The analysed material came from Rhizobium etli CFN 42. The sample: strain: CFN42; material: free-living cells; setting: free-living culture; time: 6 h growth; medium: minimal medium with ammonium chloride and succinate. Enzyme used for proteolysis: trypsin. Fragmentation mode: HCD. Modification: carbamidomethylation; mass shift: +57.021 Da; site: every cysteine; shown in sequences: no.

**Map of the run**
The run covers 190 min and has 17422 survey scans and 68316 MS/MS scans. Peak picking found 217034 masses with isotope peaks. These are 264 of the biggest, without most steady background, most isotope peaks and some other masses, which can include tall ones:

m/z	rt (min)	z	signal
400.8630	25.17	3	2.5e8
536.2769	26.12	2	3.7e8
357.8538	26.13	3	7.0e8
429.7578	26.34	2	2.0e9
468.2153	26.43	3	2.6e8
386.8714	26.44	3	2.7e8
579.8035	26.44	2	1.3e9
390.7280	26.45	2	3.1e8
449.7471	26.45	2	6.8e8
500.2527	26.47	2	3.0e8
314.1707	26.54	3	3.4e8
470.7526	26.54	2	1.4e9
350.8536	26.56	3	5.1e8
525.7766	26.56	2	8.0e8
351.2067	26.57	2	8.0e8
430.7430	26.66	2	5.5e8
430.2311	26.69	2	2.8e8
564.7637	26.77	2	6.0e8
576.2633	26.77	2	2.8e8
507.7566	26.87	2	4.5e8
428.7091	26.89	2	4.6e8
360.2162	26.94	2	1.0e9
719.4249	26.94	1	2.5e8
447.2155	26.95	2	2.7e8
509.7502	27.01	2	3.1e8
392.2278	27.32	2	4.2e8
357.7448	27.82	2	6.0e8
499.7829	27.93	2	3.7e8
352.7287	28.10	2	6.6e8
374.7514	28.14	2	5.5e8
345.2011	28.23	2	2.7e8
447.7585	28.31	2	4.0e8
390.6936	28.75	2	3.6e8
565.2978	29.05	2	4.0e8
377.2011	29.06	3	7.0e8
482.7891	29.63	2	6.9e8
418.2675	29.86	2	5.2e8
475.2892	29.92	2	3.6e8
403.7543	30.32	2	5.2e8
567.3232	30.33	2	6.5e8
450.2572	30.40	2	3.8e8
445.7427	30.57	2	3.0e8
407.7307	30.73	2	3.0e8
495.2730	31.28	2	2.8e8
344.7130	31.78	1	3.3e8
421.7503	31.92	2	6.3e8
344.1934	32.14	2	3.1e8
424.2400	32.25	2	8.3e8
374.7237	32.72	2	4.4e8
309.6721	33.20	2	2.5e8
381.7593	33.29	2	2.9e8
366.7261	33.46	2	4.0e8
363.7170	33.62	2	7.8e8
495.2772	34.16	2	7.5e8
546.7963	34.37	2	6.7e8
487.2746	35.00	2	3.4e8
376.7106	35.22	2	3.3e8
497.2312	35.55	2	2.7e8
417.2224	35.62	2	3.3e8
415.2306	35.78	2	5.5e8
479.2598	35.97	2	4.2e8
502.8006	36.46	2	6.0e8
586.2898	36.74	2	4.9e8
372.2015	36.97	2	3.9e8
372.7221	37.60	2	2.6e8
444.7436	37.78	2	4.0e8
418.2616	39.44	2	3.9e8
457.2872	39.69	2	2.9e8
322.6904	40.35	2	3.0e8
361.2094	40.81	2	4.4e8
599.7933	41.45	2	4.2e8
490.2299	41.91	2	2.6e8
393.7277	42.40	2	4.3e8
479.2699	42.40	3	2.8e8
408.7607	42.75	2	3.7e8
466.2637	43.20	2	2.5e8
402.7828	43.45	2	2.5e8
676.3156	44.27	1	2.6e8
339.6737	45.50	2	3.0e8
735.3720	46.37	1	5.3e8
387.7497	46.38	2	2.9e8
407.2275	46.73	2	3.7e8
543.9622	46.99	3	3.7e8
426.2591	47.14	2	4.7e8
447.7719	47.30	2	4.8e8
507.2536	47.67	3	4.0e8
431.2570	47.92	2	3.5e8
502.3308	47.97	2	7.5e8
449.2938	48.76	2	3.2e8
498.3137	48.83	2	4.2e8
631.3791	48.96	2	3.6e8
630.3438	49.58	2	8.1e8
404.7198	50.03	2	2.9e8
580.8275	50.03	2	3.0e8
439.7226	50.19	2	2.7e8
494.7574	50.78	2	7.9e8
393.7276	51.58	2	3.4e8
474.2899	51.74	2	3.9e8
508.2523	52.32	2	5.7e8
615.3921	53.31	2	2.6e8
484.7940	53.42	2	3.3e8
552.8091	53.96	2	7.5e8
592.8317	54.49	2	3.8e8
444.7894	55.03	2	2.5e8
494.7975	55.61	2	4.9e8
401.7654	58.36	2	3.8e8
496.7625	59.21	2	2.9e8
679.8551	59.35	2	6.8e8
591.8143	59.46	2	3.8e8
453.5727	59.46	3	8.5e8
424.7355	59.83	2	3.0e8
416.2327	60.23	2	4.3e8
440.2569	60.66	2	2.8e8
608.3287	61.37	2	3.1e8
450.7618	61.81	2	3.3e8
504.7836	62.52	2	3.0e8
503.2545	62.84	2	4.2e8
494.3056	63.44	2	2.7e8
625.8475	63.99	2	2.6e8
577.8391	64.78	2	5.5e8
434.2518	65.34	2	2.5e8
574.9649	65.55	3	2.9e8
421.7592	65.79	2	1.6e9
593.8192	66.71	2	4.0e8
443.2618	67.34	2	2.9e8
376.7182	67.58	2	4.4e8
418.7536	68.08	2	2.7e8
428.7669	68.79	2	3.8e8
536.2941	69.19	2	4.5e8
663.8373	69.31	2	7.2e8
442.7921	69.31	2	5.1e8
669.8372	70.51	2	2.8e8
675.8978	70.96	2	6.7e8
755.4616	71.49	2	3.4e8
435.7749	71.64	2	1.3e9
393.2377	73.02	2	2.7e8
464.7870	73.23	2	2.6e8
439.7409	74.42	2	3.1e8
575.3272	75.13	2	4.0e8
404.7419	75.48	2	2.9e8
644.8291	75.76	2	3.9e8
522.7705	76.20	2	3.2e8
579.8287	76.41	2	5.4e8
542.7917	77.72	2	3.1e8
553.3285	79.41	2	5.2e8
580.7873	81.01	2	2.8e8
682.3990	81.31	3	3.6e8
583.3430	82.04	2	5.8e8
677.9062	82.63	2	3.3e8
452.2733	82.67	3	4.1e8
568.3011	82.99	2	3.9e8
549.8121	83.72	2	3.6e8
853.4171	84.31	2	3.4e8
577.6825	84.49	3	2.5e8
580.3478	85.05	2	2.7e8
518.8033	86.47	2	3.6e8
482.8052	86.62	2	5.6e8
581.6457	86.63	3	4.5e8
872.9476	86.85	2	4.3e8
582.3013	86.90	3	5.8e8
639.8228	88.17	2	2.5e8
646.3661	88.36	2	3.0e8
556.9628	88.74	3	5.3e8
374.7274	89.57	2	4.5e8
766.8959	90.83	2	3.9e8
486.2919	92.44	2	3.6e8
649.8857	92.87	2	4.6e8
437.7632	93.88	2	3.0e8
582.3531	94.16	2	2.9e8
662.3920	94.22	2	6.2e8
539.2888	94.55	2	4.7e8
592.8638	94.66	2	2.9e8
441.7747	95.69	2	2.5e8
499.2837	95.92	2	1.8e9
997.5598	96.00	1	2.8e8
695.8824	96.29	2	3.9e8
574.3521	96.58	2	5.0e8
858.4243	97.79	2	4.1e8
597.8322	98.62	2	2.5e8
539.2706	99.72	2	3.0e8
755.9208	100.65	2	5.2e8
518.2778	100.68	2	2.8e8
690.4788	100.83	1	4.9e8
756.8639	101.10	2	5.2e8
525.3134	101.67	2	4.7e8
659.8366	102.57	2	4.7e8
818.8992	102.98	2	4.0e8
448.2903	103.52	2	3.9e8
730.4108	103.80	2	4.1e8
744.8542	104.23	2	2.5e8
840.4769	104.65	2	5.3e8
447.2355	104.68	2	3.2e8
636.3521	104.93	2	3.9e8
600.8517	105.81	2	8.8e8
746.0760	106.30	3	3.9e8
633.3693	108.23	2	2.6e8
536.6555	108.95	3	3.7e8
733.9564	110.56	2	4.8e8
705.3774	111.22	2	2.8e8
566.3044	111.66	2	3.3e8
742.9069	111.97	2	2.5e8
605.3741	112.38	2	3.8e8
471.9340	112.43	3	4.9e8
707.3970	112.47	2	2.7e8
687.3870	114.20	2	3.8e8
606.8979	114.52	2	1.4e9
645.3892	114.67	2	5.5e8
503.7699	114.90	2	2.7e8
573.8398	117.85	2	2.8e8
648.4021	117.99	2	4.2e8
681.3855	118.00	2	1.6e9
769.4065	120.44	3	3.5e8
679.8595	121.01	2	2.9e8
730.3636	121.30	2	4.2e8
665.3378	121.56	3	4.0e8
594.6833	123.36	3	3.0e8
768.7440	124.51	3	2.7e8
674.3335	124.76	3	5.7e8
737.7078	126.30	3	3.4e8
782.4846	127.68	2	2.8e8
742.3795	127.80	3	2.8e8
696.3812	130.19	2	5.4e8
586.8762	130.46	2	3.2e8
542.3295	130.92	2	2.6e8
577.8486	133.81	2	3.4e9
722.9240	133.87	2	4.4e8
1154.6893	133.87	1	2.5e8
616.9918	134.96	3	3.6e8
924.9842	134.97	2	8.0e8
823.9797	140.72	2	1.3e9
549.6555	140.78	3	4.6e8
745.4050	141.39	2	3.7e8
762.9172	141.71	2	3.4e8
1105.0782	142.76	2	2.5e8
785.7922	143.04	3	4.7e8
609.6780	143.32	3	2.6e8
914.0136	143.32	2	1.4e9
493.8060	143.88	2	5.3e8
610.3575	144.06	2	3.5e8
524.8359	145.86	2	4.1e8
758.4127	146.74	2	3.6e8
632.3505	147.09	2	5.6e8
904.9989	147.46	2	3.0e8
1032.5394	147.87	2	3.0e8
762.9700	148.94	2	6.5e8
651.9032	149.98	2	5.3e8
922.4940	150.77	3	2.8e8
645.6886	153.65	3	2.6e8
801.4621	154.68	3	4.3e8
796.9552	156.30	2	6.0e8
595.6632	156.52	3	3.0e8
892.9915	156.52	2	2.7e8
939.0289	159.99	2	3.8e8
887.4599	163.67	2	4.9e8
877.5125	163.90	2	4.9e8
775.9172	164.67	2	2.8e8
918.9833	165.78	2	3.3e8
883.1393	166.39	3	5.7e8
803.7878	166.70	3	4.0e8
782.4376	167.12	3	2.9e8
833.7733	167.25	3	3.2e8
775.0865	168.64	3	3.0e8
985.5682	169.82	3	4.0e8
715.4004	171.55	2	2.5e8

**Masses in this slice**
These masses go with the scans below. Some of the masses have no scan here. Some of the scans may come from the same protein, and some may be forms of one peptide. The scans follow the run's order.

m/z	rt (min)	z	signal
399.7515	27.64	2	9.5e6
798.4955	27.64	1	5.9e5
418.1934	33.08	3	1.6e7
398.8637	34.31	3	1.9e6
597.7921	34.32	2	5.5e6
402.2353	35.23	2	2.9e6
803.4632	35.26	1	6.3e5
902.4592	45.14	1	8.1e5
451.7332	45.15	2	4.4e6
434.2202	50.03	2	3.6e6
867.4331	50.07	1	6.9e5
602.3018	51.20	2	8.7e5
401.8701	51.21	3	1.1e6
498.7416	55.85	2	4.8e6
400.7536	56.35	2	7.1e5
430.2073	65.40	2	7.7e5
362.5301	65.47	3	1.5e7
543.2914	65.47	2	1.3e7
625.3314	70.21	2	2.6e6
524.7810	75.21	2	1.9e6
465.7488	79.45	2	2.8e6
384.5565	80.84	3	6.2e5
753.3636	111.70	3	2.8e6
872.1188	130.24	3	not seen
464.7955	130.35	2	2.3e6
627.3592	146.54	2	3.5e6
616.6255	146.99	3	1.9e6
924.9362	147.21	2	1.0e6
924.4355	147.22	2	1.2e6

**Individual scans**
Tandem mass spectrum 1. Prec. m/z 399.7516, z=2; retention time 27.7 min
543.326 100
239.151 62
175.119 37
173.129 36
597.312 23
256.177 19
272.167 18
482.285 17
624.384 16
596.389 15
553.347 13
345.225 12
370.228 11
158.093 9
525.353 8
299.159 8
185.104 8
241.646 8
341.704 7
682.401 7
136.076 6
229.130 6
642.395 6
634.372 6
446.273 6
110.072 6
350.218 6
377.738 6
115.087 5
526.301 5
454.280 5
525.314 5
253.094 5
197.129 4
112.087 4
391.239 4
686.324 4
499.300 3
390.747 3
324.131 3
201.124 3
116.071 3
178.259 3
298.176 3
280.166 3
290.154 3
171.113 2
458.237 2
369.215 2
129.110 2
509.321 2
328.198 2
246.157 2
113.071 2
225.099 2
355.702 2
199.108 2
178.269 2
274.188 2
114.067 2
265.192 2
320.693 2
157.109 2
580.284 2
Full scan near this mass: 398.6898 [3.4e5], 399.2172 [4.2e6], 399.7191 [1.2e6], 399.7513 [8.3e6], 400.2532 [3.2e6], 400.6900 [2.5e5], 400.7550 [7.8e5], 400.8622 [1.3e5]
What each peak is:
mz,ion
112.087,R-NH3 immonium
157.109,y1-H2O
158.093,y1-NH3
171.113,internal-VA
173.129,internal-TV-CO
175.119,y1
199.108,internal-PT
201.124,internal-TV
229.130,y2-NH3
239.151,b2-NH3
246.157,y2
256.177,b2
272.167,y5++
280.166,internal-PTV-H2O
298.176,internal-PTV
328.198,y3-NH3
341.704,y6-NH3++
345.225,y3
350.218,y6++
369.215,internal-PTVA
390.747,p-H2O++
391.239,p-NH3++
446.273,y4
454.280,b4
525.314,y5-H2O
525.353,a5
526.301,y5-NH3
543.326,y5
553.347,b5
596.389,a6
624.384,b6
682.401,y6-NH3
What it could be:
  VRPTVAR (prob. 99%)

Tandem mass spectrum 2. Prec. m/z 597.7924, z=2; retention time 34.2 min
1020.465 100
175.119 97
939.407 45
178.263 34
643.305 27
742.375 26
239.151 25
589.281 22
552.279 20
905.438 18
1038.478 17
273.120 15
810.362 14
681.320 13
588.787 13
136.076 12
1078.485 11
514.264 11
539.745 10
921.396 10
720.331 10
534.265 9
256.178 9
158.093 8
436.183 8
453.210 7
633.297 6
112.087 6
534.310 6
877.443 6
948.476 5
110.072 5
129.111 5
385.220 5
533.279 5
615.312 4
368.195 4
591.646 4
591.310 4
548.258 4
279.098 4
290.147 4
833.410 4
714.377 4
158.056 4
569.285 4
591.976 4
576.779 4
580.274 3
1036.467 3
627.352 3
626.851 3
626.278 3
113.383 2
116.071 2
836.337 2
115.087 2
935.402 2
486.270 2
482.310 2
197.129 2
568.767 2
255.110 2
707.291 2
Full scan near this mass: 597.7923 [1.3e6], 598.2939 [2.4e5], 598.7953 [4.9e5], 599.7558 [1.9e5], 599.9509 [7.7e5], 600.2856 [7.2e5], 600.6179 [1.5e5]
What each peak is:
mz,ion
112.087,R-NH3 immonium
136.076,Y immonium
158.093,y1-NH3
175.119,y1
239.151,b2-NH3
256.178,b2
273.120,y2-NH3
279.098,internal-YD
290.147,y2
368.195,b3-NH3
385.220,b3
436.183,y3-NH3
453.210,y3
486.270,a4
514.264,b4
534.265,y4-H2O
539.745,y8-NH3++
548.258,y8++
552.279,y4
588.787,p-H2O++
589.281,p-NH3++
615.312,a5
626.278,b5-NH3
643.305,b5
681.320,y5
714.377,a6
742.375,b6
810.362,y6
877.443,a7
905.438,b7
921.396,y7-H2O
939.407,y7
1020.465,b8
1078.485,y8-NH3
What it could be:
  VREEEVYDR (prob. 99%)

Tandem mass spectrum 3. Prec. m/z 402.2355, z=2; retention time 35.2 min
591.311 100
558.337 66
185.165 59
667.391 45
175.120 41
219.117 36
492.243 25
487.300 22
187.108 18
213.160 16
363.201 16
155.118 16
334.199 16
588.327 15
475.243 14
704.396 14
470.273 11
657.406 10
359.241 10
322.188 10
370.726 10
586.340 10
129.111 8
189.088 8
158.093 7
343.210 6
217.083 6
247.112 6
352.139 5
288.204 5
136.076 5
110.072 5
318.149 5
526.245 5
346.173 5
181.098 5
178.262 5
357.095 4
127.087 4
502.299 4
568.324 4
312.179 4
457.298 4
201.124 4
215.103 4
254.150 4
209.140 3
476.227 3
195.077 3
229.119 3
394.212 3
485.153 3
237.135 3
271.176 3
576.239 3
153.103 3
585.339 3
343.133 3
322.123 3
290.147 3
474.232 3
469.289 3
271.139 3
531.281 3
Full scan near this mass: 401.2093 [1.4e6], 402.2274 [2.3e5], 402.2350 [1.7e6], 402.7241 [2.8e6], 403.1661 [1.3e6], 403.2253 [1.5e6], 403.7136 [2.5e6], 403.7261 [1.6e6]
What each peak is:
mz,ion
158.093,y1-NH3
175.120,y1
185.165,a2
213.160,b2
346.173,y3-NH3
363.201,y3
474.232,y4-H2O
492.243,y4
591.311,y5
704.396,y6
What it could be:
  VIVESTR (prob. 90%)
Probable co-eluting peptide: M(+15.99)VAQALR/2 at m/z 402.72, with b2 247.112, y2 288.204, b3 318.149, y3 359.241, y4 487.300, y5 558.337, y6 657.406

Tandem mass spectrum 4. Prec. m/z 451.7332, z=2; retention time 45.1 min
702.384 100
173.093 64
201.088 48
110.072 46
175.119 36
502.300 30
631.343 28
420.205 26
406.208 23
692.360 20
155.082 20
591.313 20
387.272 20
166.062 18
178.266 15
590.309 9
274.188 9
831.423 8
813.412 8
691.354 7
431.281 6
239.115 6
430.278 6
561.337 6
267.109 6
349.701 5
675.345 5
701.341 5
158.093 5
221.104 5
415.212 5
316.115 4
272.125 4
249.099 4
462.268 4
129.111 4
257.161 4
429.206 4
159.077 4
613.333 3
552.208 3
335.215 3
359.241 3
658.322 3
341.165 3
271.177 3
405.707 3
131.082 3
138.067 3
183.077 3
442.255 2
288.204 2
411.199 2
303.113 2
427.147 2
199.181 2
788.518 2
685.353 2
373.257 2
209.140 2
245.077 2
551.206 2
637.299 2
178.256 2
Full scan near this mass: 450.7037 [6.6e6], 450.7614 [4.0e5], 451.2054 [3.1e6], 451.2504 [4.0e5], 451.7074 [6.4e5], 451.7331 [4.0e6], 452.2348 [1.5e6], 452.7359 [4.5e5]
What each peak is:
mz,ion
158.093,y1-NH3
173.093,a2
175.119,y1
183.077,b2-H2O
201.088,b2
245.077,internal-ED
257.161,y2-NH3
272.125,b3
274.188,y2
316.115,internal-AED
387.272,y3
502.300,y4
613.333,y5-H2O
631.343,y5
685.353,y6-NH3
702.384,y6
813.412,y7-H2O
831.423,y7
What it could be:
  AEAEDIVR (prob. 99%)

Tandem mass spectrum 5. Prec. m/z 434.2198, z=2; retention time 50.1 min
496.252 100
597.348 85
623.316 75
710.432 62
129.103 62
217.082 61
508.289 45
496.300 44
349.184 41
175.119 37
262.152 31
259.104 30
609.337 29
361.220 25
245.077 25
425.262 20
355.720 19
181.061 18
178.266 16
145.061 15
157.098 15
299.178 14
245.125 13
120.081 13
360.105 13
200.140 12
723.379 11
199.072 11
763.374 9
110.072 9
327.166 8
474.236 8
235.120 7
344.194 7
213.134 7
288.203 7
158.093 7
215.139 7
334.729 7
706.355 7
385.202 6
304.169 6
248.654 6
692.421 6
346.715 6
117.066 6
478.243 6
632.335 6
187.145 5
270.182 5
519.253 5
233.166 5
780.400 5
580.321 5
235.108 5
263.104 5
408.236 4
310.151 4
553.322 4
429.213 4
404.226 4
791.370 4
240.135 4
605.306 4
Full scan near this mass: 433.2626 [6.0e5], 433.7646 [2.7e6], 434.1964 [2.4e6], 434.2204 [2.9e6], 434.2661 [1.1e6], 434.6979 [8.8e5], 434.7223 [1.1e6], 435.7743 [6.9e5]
What each peak is:
mz,ion
117.066,a2
120.081,F immonium
145.061,b2
158.093,y1-NH3
175.119,y1
245.125,y2-NH3
259.104,b3
262.152,y2
349.184,y3
478.243,y4-H2O
496.252,y4
519.253,b5
609.337,y5
706.355,y6-NH3
723.379,y6
763.374,y7-NH3
780.400,y7
What it could be:
  SGNIFSSR (prob. 99%)
Probable co-eluting peptide: GVLTAHLR/2 at m/z 433.76, with b2 157.098, b3 270.182, y2 288.203, y3 425.262, y4 496.300, y5 597.348, y6 710.432

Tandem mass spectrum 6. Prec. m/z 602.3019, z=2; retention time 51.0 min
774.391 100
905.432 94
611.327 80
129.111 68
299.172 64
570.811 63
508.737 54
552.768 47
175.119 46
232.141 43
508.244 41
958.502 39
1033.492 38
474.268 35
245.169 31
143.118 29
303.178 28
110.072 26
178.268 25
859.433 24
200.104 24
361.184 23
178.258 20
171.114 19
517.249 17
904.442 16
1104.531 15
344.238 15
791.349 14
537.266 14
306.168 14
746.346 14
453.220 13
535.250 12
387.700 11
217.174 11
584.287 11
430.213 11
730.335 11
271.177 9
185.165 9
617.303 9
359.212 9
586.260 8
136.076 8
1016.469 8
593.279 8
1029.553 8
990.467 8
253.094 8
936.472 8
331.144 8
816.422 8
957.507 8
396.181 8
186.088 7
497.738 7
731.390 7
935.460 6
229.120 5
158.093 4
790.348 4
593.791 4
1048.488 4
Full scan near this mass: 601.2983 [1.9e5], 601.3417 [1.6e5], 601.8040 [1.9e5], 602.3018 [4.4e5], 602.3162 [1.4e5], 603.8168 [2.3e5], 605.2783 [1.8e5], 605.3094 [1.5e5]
What each peak is:
mz,ion
110.072,H immonium
136.076,Y immonium
143.118,a2
158.093,y1-NH3
171.114,b2
175.119,y1
200.104,internal-AQ
232.141,y2
271.177,a3
299.172,b3
306.168,y5++
331.144,internal-AQM
361.184,y3
387.700,y6++
430.213,b4
453.220,y7++
474.268,y4
508.244,y8-H2O++
508.737,y8-NH3++
517.249,y8++
552.768,y9++
593.279,b5
593.791,p-NH3++
611.327,y5
730.335,b6
774.391,y6
905.432,y7
1016.469,y8-NH3
1033.492,y8
1104.531,y9
What it could be:
  VAQMYHIEGR (prob. 99%)

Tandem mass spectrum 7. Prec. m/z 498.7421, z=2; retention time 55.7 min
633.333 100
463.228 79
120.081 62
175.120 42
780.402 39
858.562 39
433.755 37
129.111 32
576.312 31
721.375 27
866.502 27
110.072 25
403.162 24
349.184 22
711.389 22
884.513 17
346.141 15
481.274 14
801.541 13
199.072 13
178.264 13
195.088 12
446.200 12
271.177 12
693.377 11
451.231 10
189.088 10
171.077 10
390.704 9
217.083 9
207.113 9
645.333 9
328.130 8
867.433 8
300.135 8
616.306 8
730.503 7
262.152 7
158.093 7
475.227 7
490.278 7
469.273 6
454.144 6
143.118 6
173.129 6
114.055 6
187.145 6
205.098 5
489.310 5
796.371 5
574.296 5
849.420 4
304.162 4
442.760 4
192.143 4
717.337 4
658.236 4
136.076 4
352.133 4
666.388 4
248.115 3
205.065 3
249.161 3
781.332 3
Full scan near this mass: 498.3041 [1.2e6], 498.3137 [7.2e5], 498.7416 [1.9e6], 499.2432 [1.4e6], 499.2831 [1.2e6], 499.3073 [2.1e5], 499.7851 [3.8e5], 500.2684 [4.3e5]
What each peak is:
mz,ion
120.081,F immonium
158.093,y1-NH3
175.120,y1
189.088,a2
199.072,b2-H2O
205.098,internal-FG
217.083,b2
262.152,y2
346.141,b3-H2O
349.184,y3
390.704,y7++
403.162,b4-H2O
446.200,y4-NH3
463.228,y4
576.312,y5
616.306,y6-NH3
633.333,y6
780.402,y7
849.420,y8-H2O
867.433,y8
What it could be:
  ESFGLNSSR (prob. 99%)

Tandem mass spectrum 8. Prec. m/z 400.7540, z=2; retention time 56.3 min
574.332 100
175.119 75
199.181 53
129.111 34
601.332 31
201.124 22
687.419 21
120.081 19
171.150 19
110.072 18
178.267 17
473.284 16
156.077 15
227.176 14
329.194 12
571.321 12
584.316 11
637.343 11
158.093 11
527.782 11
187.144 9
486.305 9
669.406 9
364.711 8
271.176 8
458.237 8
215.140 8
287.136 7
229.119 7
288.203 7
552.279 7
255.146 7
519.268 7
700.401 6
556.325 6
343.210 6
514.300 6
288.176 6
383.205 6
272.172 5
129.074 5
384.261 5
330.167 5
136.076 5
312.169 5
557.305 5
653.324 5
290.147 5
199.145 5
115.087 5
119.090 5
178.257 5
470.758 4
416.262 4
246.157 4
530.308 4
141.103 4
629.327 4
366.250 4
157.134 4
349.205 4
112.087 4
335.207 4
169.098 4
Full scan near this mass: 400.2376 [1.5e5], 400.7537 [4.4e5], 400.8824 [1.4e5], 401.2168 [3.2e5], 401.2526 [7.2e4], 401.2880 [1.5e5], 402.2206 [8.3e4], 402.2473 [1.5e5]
What each peak is:
mz,ion
112.087,R-NH3 immonium
158.093,y1-NH3
175.119,y1
187.144,internal-LT-CO
199.181,a2
215.140,internal-LT
227.176,b2
271.176,y2-NH3
287.136,internal-TGQ
288.203,y2
335.207,y6-H2O++
416.262,y3
473.284,y4
556.325,y5-H2O
557.305,y5-NH3
574.332,y5
669.406,y6-H2O
687.419,y6
What it could be:
  ILTGQLR (prob. 80%)
  LLTGQIR (prob. 15%)
The I/L forms fit the peaks equally well.

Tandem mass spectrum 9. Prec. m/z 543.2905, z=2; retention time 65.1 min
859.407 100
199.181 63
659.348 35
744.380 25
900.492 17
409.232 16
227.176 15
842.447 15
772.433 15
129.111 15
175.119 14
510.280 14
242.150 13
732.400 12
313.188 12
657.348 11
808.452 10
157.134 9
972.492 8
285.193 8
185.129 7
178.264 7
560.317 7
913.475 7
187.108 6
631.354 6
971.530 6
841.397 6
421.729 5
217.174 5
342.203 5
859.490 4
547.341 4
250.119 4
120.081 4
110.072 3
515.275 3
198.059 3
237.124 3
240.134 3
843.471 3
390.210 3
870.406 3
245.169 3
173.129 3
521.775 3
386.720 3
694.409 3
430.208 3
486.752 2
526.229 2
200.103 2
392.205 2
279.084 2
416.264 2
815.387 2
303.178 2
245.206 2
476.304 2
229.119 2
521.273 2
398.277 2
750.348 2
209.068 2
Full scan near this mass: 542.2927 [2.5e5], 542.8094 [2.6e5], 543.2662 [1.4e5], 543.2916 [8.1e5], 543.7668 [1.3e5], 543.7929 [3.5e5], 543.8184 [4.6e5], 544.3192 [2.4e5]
What each peak is:
mz,ion
110.072,H immonium
120.081,F immonium
175.119,y1
199.181,a2
227.176,b2
229.119,internal-ID
342.203,b3
392.205,y3-NH3
409.232,y3
430.208,y7++
486.752,y8++
510.280,y4
657.348,y5
659.348,b6-H2O
744.380,y6
841.397,y7-H2O
859.407,y7
972.492,y8
What it could be:
  LIDSFTPHR (prob. 99%)

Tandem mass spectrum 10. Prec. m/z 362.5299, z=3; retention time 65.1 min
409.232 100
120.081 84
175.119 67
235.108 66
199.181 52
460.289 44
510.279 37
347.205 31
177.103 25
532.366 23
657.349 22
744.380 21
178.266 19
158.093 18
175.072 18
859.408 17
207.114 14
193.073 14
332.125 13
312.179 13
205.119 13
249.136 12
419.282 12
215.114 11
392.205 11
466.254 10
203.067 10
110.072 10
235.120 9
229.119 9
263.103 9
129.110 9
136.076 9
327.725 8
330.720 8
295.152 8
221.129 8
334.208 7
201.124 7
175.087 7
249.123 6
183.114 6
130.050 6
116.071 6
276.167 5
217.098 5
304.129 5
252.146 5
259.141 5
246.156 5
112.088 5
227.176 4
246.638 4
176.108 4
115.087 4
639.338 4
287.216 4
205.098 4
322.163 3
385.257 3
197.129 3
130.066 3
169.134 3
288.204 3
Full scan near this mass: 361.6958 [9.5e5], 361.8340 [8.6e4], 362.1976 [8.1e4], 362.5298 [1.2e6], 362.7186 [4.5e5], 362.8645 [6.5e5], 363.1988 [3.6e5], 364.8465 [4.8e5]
Same neutral mass as scan 9, at another charge and at about the same time. The peaks in common include that scan's b2, y1, y3, y4, y5, y6 and y7.
What each peak is:
mz,ion
110.072,H immonium
112.088,R-NH3 immonium
120.081,F immonium
158.093,y1-NH3
175.072,internal-DS-CO
175.119,y1
199.181,a2
201.124,internal-ID-CO
203.067,internal-DS
205.119,y3++
207.114,internal-SF-CO
217.098,internal-SF-H2O
221.129,internal-FT-CO
227.176,b2
229.119,internal-ID
235.108,internal-SF
235.120,internal-PH
246.638,y4-H2O++
249.123,internal-FT
295.152,y2-NH3
312.179,y2
392.205,y3-NH3
409.232,y3
510.279,y4
639.338,y5-H2O
657.349,y5
744.380,y6
859.408,y7
What it could be:
  LIDSFTPHR (prob. 99%)

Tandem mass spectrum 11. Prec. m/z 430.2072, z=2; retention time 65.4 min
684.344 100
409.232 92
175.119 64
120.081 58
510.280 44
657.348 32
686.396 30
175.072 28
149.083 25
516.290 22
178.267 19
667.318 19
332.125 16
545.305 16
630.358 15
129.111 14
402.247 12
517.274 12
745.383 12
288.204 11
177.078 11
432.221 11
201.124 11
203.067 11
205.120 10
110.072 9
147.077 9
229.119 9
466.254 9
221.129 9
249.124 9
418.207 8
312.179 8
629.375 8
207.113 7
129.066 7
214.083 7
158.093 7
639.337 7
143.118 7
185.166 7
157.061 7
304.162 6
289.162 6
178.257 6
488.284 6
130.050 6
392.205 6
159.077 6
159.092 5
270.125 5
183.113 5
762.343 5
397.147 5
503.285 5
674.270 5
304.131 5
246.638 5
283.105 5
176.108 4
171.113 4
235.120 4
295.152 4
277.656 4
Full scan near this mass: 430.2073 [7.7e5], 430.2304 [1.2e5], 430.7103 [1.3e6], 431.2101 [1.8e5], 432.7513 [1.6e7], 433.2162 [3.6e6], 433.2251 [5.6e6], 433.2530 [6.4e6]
Relative to scan 9, this peptide measures about 226.17 Da lighter. Shared peaks include that scan's y1, y3, y4 and y5.
What each peak is:
mz,ion
110.072,H immonium
120.081,F immonium
158.093,y1-NH3
175.072,a2
175.119,y1
203.067,b2
221.129,internal-FT-CO
235.120,internal-PH
246.638,y4-H2O++
249.124,internal-FT
295.152,y2-NH3
312.179,y2
332.125,b3-H2O
392.205,y3-NH3
409.232,y3
510.280,y4
639.337,y5-H2O
657.348,y5
What it could be:
  DSFTPHR (prob. 99%)

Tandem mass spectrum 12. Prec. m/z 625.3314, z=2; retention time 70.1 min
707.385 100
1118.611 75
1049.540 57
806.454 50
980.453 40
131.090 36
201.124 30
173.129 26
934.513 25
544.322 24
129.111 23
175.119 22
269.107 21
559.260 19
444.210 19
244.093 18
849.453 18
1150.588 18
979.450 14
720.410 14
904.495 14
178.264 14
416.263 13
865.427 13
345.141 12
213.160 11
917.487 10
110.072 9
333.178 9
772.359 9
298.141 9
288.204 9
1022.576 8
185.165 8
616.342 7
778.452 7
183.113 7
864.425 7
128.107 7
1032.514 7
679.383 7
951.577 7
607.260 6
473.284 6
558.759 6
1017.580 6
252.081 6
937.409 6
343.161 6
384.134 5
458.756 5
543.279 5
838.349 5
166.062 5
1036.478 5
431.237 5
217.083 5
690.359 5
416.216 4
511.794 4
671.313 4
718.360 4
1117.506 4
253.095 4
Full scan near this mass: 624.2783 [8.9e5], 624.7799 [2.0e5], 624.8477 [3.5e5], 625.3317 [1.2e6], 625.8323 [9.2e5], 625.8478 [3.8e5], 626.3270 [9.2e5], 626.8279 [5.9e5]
What each peak is:
mz,ion
173.129,a2
175.119,y1
183.113,b2-H2O
201.124,b2
217.083,internal-TD
244.093,internal-DQ
288.204,y2
298.141,b3-H2O
343.161,internal-DQV
345.141,internal-TDQ
416.216,a4
416.263,y3
444.210,b4
543.279,b5
544.322,y4
690.359,y5-NH3
707.385,y5
806.454,y6
917.487,y7-NH3
934.513,y7
1032.514,y8-NH3
1049.540,y8
1150.588,y9
What it could be:
  VTDQVYQQLR (prob. 99%)
Probable co-eluting peptide: MHDFEDLANR/2 at m/z 624.28, with b2 269.107, b3 384.134, y4 473.284, y7 864.425, y8 979.450

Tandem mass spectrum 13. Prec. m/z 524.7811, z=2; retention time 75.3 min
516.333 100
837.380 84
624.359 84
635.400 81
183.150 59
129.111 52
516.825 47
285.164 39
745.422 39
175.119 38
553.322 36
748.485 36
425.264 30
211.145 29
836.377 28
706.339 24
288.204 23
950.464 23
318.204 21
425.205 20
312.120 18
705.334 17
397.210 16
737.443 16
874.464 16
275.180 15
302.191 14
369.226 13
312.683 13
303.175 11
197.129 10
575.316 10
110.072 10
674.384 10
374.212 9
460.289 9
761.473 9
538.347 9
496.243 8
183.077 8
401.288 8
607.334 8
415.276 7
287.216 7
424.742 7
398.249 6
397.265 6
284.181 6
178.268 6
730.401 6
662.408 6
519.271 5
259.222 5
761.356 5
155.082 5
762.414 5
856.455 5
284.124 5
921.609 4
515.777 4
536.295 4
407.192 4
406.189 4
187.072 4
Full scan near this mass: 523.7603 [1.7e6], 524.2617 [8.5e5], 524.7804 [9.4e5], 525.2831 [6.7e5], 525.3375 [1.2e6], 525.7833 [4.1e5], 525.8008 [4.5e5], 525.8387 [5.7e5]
What each peak is:
mz,ion
110.072,H immonium
155.082,a2
175.119,y1
183.077,b2
284.124,a3
288.204,y2
312.120,b3
312.683,y5++
369.226,y6++
397.210,a4
407.192,b4-H2O
424.742,y7-H2O++
425.205,b4
425.264,y3
496.243,b5
515.777,p-H2O++
536.295,y4-NH3
553.322,y4
607.334,y5-NH3
624.359,y5
737.443,y6
761.356,b7
What it could be:
  (-17.03)-QAEIAQHLR (prob. 99%)

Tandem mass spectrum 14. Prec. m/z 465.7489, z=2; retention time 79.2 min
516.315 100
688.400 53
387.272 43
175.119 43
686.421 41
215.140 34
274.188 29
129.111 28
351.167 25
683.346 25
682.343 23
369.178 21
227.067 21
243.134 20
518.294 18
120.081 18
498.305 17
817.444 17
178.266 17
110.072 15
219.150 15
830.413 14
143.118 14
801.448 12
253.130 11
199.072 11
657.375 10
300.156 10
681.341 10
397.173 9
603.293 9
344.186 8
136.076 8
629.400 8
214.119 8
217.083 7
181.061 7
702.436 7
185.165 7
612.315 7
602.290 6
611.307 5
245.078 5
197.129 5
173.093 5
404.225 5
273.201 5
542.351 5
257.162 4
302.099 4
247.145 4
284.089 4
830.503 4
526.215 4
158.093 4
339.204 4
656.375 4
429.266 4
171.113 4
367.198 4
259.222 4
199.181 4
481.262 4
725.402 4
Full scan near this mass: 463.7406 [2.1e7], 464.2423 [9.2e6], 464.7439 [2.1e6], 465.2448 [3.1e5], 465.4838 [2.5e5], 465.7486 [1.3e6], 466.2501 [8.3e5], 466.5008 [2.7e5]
What each peak is:
mz,ion
158.093,y1-NH3
175.119,y1
217.083,a2
227.067,b2-H2O
245.078,b2
257.162,y2-NH3
274.188,y2
284.089,b3-H2O
300.156,internal-GLE
302.099,b3
387.272,y3
397.173,b4-H2O
498.305,y4-H2O
516.315,y4
526.215,b5-H2O
629.400,y5
686.421,y6
801.448,y7
What it could be:
  EDGLEIVR (prob. 99%)

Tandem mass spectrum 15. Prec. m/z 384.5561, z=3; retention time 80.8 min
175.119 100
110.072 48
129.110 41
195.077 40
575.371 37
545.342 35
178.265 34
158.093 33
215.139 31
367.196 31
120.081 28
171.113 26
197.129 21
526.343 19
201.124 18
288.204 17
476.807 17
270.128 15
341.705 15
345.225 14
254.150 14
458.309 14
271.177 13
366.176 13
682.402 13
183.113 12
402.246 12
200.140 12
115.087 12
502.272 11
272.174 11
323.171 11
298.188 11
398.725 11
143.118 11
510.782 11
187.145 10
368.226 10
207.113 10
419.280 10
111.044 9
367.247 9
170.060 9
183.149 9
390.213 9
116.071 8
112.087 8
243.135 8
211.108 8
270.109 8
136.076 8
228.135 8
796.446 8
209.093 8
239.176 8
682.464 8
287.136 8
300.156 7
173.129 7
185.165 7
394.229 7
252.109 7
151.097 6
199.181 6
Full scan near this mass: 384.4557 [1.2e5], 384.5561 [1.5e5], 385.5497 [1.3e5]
What each peak is:
mz,ion
110.072,H immonium
112.087,R-NH3 immonium
158.093,y1-NH3
175.119,y1
215.139,a2
243.135,b2
271.177,y2-NH3
288.204,y2
341.705,y6++
345.225,y3
390.213,y7-NH3++
398.725,y7++
458.309,y4
510.782,y9-H2O++
545.342,y5
682.402,y6
796.446,y7
What it could be:
  LELNHSLGLR (prob. 99%)

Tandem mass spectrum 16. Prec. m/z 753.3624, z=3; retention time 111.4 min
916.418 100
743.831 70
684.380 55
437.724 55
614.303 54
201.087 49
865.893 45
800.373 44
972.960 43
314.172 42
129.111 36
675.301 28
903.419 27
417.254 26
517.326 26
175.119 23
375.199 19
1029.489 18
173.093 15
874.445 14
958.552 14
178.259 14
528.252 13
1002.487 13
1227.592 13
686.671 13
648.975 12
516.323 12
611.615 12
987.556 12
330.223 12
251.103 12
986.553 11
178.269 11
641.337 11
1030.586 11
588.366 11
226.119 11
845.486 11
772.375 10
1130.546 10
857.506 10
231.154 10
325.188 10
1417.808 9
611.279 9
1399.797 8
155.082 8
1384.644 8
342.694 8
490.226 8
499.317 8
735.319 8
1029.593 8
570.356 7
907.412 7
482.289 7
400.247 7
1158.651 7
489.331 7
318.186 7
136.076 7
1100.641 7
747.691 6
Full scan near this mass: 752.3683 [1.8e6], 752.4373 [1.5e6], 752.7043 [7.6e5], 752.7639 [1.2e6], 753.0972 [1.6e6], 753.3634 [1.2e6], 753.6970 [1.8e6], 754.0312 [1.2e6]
What each peak is:
mz,ion
173.093,a2
175.119,y1
201.087,b2
314.172,b3
375.199,y3
437.724,y7++
490.226,y4
641.337,b6-H2O
648.975,y17+++
675.301,y12++
686.671,y18+++
735.319,y13-NH3++
743.831,y13++
747.691,p-NH3+++
800.373,y14++
865.893,y15++
874.445,y7
907.412,y16-H2O++
916.418,y16++
972.960,y17++
1384.644,b13
What it could be:
  AELLTMIHSSGEDLRDDAER (prob. 99%)

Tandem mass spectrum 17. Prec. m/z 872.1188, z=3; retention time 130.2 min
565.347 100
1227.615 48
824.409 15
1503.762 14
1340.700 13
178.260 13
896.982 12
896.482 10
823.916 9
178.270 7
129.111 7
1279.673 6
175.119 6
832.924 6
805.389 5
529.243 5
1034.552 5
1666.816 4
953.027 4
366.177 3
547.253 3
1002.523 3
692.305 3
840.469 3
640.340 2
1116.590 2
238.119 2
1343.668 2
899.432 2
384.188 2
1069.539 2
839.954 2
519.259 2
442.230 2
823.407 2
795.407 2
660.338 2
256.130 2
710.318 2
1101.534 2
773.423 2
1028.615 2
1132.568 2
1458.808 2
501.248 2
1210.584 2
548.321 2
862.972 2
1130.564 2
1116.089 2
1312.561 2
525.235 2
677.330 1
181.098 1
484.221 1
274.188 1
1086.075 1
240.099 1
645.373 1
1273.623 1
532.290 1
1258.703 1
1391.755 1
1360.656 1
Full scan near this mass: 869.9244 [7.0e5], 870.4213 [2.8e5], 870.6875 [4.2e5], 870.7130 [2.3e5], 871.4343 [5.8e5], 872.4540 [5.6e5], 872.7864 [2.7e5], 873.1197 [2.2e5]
What each peak is:
mz,ion
175.119,y1
238.119,internal-GPT-H2O
256.130,internal-GPT
274.188,y2
366.177,b5-H2O
384.188,b5
519.259,a6
525.235,internal-PTYY
529.243,b6-H2O
547.253,b6
548.321,y5-NH3
565.347,y5
692.305,b7-H2O
710.318,b7
795.407,a8
805.389,b8-H2O
823.407,b8
896.482,y17++
896.982,y17++ isotope
953.027,y18++
1034.552,y19++
1101.534,b12-H2O
1116.089,y20++
1116.590,y20++ isotope
What it could be:
  GAGPTYYLPGAAGRPQLTYDPPPVR (prob. 90%)

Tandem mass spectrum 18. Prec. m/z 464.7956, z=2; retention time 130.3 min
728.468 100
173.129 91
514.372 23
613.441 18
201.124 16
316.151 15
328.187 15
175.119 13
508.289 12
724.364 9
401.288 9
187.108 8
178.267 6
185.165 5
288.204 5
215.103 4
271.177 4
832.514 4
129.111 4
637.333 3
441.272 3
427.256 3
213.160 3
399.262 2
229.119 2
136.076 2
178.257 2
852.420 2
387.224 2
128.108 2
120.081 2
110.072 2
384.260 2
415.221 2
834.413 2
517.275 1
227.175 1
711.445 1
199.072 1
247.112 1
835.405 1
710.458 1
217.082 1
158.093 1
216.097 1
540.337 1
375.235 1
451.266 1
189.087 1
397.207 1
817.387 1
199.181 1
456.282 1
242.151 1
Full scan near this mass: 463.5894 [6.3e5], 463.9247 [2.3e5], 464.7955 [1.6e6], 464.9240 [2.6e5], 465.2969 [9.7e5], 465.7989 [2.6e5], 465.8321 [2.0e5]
What each peak is:
mz,ion
158.093,y1-NH3
173.129,a2
175.119,y1
185.165,internal-VL-CO
187.108,internal-DV-CO
199.181,internal-LI-CO
201.124,b2
213.160,internal-VL
215.103,internal-DV
227.175,internal-LI
229.119,internal-ID
271.177,y2-NH3
288.204,y2
316.151,b3
328.187,internal-IDV
384.260,y3-NH3
387.224,a4
397.207,b4-H2O
401.288,y3
415.221,b4
441.272,internal-IDVL
456.282,p-NH3++
514.372,y4
613.441,y5
710.458,y6-H2O
711.445,y6-NH3
728.468,y6
What it could be:
  SIDVLILR (prob. 99%)

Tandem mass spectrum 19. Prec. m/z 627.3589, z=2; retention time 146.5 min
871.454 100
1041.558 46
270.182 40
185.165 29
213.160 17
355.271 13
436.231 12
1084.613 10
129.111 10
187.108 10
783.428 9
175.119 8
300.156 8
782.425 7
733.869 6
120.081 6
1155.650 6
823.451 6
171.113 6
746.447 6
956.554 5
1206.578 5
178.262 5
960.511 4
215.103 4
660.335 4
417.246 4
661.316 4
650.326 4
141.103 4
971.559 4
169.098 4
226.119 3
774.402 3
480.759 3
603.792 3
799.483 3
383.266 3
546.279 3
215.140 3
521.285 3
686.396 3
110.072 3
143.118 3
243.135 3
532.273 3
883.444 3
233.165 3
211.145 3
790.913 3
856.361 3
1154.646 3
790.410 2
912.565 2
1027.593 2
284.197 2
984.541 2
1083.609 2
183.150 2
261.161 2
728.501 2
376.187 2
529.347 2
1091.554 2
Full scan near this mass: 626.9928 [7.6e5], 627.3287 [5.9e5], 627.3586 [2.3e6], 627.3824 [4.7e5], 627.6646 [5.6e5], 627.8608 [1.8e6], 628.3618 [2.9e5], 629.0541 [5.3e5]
What each peak is:
mz,ion
143.118,internal-IG-CO
171.113,internal-IG
175.119,y1
183.150,internal-LP-CO
185.165,a2
211.145,internal-LP
213.160,b2
215.140,internal-LE-CO
243.135,internal-LE
270.182,b3
284.197,internal-IGL
355.271,a4
383.266,b4
417.246,y3
436.231,y7++
521.285,y9++
532.273,y4
661.316,y5
774.402,y6
871.454,y7
984.541,y8
1041.558,y9
1154.646,y10
What it could be:
  VIGLPLEDLER (prob. 99%)

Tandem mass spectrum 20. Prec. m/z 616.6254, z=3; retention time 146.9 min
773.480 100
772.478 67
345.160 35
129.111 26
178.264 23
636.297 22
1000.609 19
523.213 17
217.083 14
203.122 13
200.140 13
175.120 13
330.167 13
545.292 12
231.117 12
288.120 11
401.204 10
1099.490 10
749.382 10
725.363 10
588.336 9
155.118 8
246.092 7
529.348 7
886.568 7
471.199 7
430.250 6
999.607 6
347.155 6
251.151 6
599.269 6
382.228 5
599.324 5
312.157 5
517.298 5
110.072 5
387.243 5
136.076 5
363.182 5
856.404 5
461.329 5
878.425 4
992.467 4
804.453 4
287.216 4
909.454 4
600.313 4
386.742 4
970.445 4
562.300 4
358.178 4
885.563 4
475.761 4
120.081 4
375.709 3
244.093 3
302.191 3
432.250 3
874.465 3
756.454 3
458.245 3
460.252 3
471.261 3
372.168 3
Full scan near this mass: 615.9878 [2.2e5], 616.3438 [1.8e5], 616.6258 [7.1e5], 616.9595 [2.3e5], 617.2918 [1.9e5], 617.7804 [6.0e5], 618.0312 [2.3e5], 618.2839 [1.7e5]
What each peak is:
mz,ion
110.072,H immonium
136.076,Y immonium
175.120,y1
251.151,b2
363.182,y3
523.213,y4
562.300,b5
636.297,y5
725.363,b6
749.382,y6
856.404,b7
878.425,y7
970.445,b8
992.467,y8
1099.490,b9
What it could be:
  LHPDVYMNELLCGMR (prob. 99%)

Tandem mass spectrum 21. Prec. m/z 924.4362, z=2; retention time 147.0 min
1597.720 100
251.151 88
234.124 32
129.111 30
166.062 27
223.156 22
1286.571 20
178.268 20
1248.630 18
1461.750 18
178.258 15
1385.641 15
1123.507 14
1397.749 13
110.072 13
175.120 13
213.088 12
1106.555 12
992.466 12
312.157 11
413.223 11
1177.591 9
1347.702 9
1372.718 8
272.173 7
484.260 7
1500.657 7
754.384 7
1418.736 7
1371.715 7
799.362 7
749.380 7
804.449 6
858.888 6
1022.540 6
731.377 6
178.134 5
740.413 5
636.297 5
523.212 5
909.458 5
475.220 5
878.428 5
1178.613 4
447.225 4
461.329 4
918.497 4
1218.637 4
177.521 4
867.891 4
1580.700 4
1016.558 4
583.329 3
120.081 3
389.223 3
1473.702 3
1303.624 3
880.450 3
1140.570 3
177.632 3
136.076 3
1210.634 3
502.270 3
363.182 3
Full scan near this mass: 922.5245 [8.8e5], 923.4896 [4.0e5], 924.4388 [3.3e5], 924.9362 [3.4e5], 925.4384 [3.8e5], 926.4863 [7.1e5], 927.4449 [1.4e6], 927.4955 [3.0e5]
Same neutral mass as scan 20, at another charge and at about the same time. The peaks in common include scan 20's b2, y1, y3, y4, y5, y6, y7 and y8.
What each peak is:
mz,ion
110.072,H immonium
136.076,Y immonium
175.120,y1
213.088,internal-PD
223.156,a2
251.151,b2
312.157,internal-PDV
363.182,y3
475.220,internal-PDVY
523.212,y4
636.297,y5
749.380,y6
799.362,y13++
858.888,y14-H2O++
867.891,y14++
878.428,y7
992.466,y8
1123.507,y9
1286.571,y10
1385.641,y11
1500.657,y12
1580.700,y13-NH3
1597.720,y13
What it could be:
  LHPDVYMNELLCGMR (prob. 99%)

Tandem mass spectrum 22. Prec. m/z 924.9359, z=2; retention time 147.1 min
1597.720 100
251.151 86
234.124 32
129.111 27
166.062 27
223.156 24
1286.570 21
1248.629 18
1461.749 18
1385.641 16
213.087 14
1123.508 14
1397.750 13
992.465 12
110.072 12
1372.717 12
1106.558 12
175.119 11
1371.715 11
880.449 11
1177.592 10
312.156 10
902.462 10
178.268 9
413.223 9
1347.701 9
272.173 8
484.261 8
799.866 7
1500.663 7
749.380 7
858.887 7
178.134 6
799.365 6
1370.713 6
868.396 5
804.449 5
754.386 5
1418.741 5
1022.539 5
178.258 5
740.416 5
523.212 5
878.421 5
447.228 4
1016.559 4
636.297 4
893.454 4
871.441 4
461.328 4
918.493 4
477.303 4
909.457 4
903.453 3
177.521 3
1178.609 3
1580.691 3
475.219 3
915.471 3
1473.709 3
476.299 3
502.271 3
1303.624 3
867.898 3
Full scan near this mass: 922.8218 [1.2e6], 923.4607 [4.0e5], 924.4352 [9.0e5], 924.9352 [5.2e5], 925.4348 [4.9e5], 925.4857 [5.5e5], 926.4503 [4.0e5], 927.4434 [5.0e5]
What each peak is:
mz,ion
110.072,H immonium
175.119,y1
213.087,internal-PD
223.156,a2
251.151,b2
312.156,internal-PDV
475.219,internal-PDVY
523.212,y4
636.297,y5
749.380,y6
799.365,y13++
799.866,y13++ isotope
858.887,y14-H2O++
867.898,y14++
868.396,y14++ isotope
878.421,y7
992.465,y8
1123.508,y9
1286.570,y10
1385.641,y11
1500.663,y12
1580.691,y13-NH3
1597.720,y13
What it could be:
  LHPDVYMNELLCGMR with an M+1 precursor (prob. 99%)

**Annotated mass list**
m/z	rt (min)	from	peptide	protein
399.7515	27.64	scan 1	VRPTVAR	virG
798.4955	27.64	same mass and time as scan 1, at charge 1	VRPTVAR	virG
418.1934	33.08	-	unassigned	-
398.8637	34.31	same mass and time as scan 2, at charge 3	VREEEVYDR	virG
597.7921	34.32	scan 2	VREEEVYDR	virG
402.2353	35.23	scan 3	VIVESTR	Probable transcriptional regulator protein (Q2K8B0)
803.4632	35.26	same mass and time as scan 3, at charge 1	VIVESTR	Probable transcriptional regulator protein (Q2K8B0)
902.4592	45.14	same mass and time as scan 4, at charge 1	AEAEDIVR	Probable transcriptional regulator protein (Q2K7L1)
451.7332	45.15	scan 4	AEAEDIVR	Probable transcriptional regulator protein (Q2K7L1)
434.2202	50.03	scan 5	SGNIFSSR	Probable transcriptional regulator protein (Q2K7L1)
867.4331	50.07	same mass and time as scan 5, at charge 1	SGNIFSSR	Probable transcriptional regulator protein (Q2K7L1)
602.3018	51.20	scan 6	VAQMYHIEGR	Probable transcriptional regulator protein (Q2K7L1)
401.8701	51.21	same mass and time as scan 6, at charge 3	VAQMYHIEGR	Probable transcriptional regulator protein (Q2K7L1)
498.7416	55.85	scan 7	ESFGLNSSR	Uncharacterized protein (Q2KDM9)
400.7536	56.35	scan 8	ILTGQLR (I or L uncertain)	Probable transcriptional regulator protein (Q2K8B0)
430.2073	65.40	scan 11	DSFTPHR	Cupin 2 domain-containing protein (A0AAN1BKG5)
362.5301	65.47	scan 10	LIDSFTPHR	Cupin 2 domain-containing protein (A0AAN1BKG5)
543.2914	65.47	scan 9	LIDSFTPHR	Cupin 2 domain-containing protein (A0AAN1BKG5)
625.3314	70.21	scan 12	VTDQVYQQLR	Probable transcriptional regulator protein (Q2K8B0)
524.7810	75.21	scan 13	(-17.03)-QAEIAQHLR	Probable transcriptional regulator protein (Q2K7L1)
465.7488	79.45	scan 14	EDGLEIVR	virG
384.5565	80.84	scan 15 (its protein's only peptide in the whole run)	LELNHSLGLR	HTH-type transcriptional regulator TtuA (Q2KCM7) (rests on one peptide)
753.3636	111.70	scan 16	AELLTMIHSSGEDLRDDAER	Uncharacterized protein (Q2KDM9)
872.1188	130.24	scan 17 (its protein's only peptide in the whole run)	GAGPTYYLPGAAGRPQLTYDPPPVR	Lectin-like protein BA14k (Q2KDM0) (rests on one peptide)
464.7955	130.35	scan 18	SIDVLILR	virG
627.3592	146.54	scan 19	VIGLPLEDLER	Probable transcriptional regulator protein (Q2K7L1)
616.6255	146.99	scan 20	LHPDVYMNELLCGMR	Uncharacterized protein (Q2KDM9)
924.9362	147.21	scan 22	LHPDVYMNELLCGMR with an M+1 precursor	Uncharacterized protein (Q2KDM9)
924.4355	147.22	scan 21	LHPDVYMNELLCGMR	Uncharacterized protein (Q2KDM9)

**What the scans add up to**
- Scans 1, 2, 14 and 18: 4 peptides of Regulatory protein VirG (virG, Q2K2E5). These scans cover residues 63-70, 124-130 and 191-207 of its 246 residues.
- Scans 3, 8 and 12: 3 peptides of Probable transcriptional regulator protein (RHE_CH02142, Q2K8B0). These scans cover residues 33-39, 155-161 and 168-177 of its 241 residues.
- Scans 4, 5, 6, 13 and 19: 5 peptides of Probable transcriptional regulator protein (RHE_CH02395, Q2K7L1). These scans cover residues 13-22, 24-32, 45-52, 224-231 and 265-275 of its 316 residues.
- Scans 7, 16, 20, 21 and 22: 3 peptides of Uncharacterized protein (RHE_CH00233, Q2KDM9). These scans cover residues 219-262 of its 291 residues.
- Scans 9, 10 and 11: 2 peptides of Cupin 2 domain-containing protein (NXC12_PC00282, A0AAN1BKG5). These scans cover residues 99-107 of its 112 residues.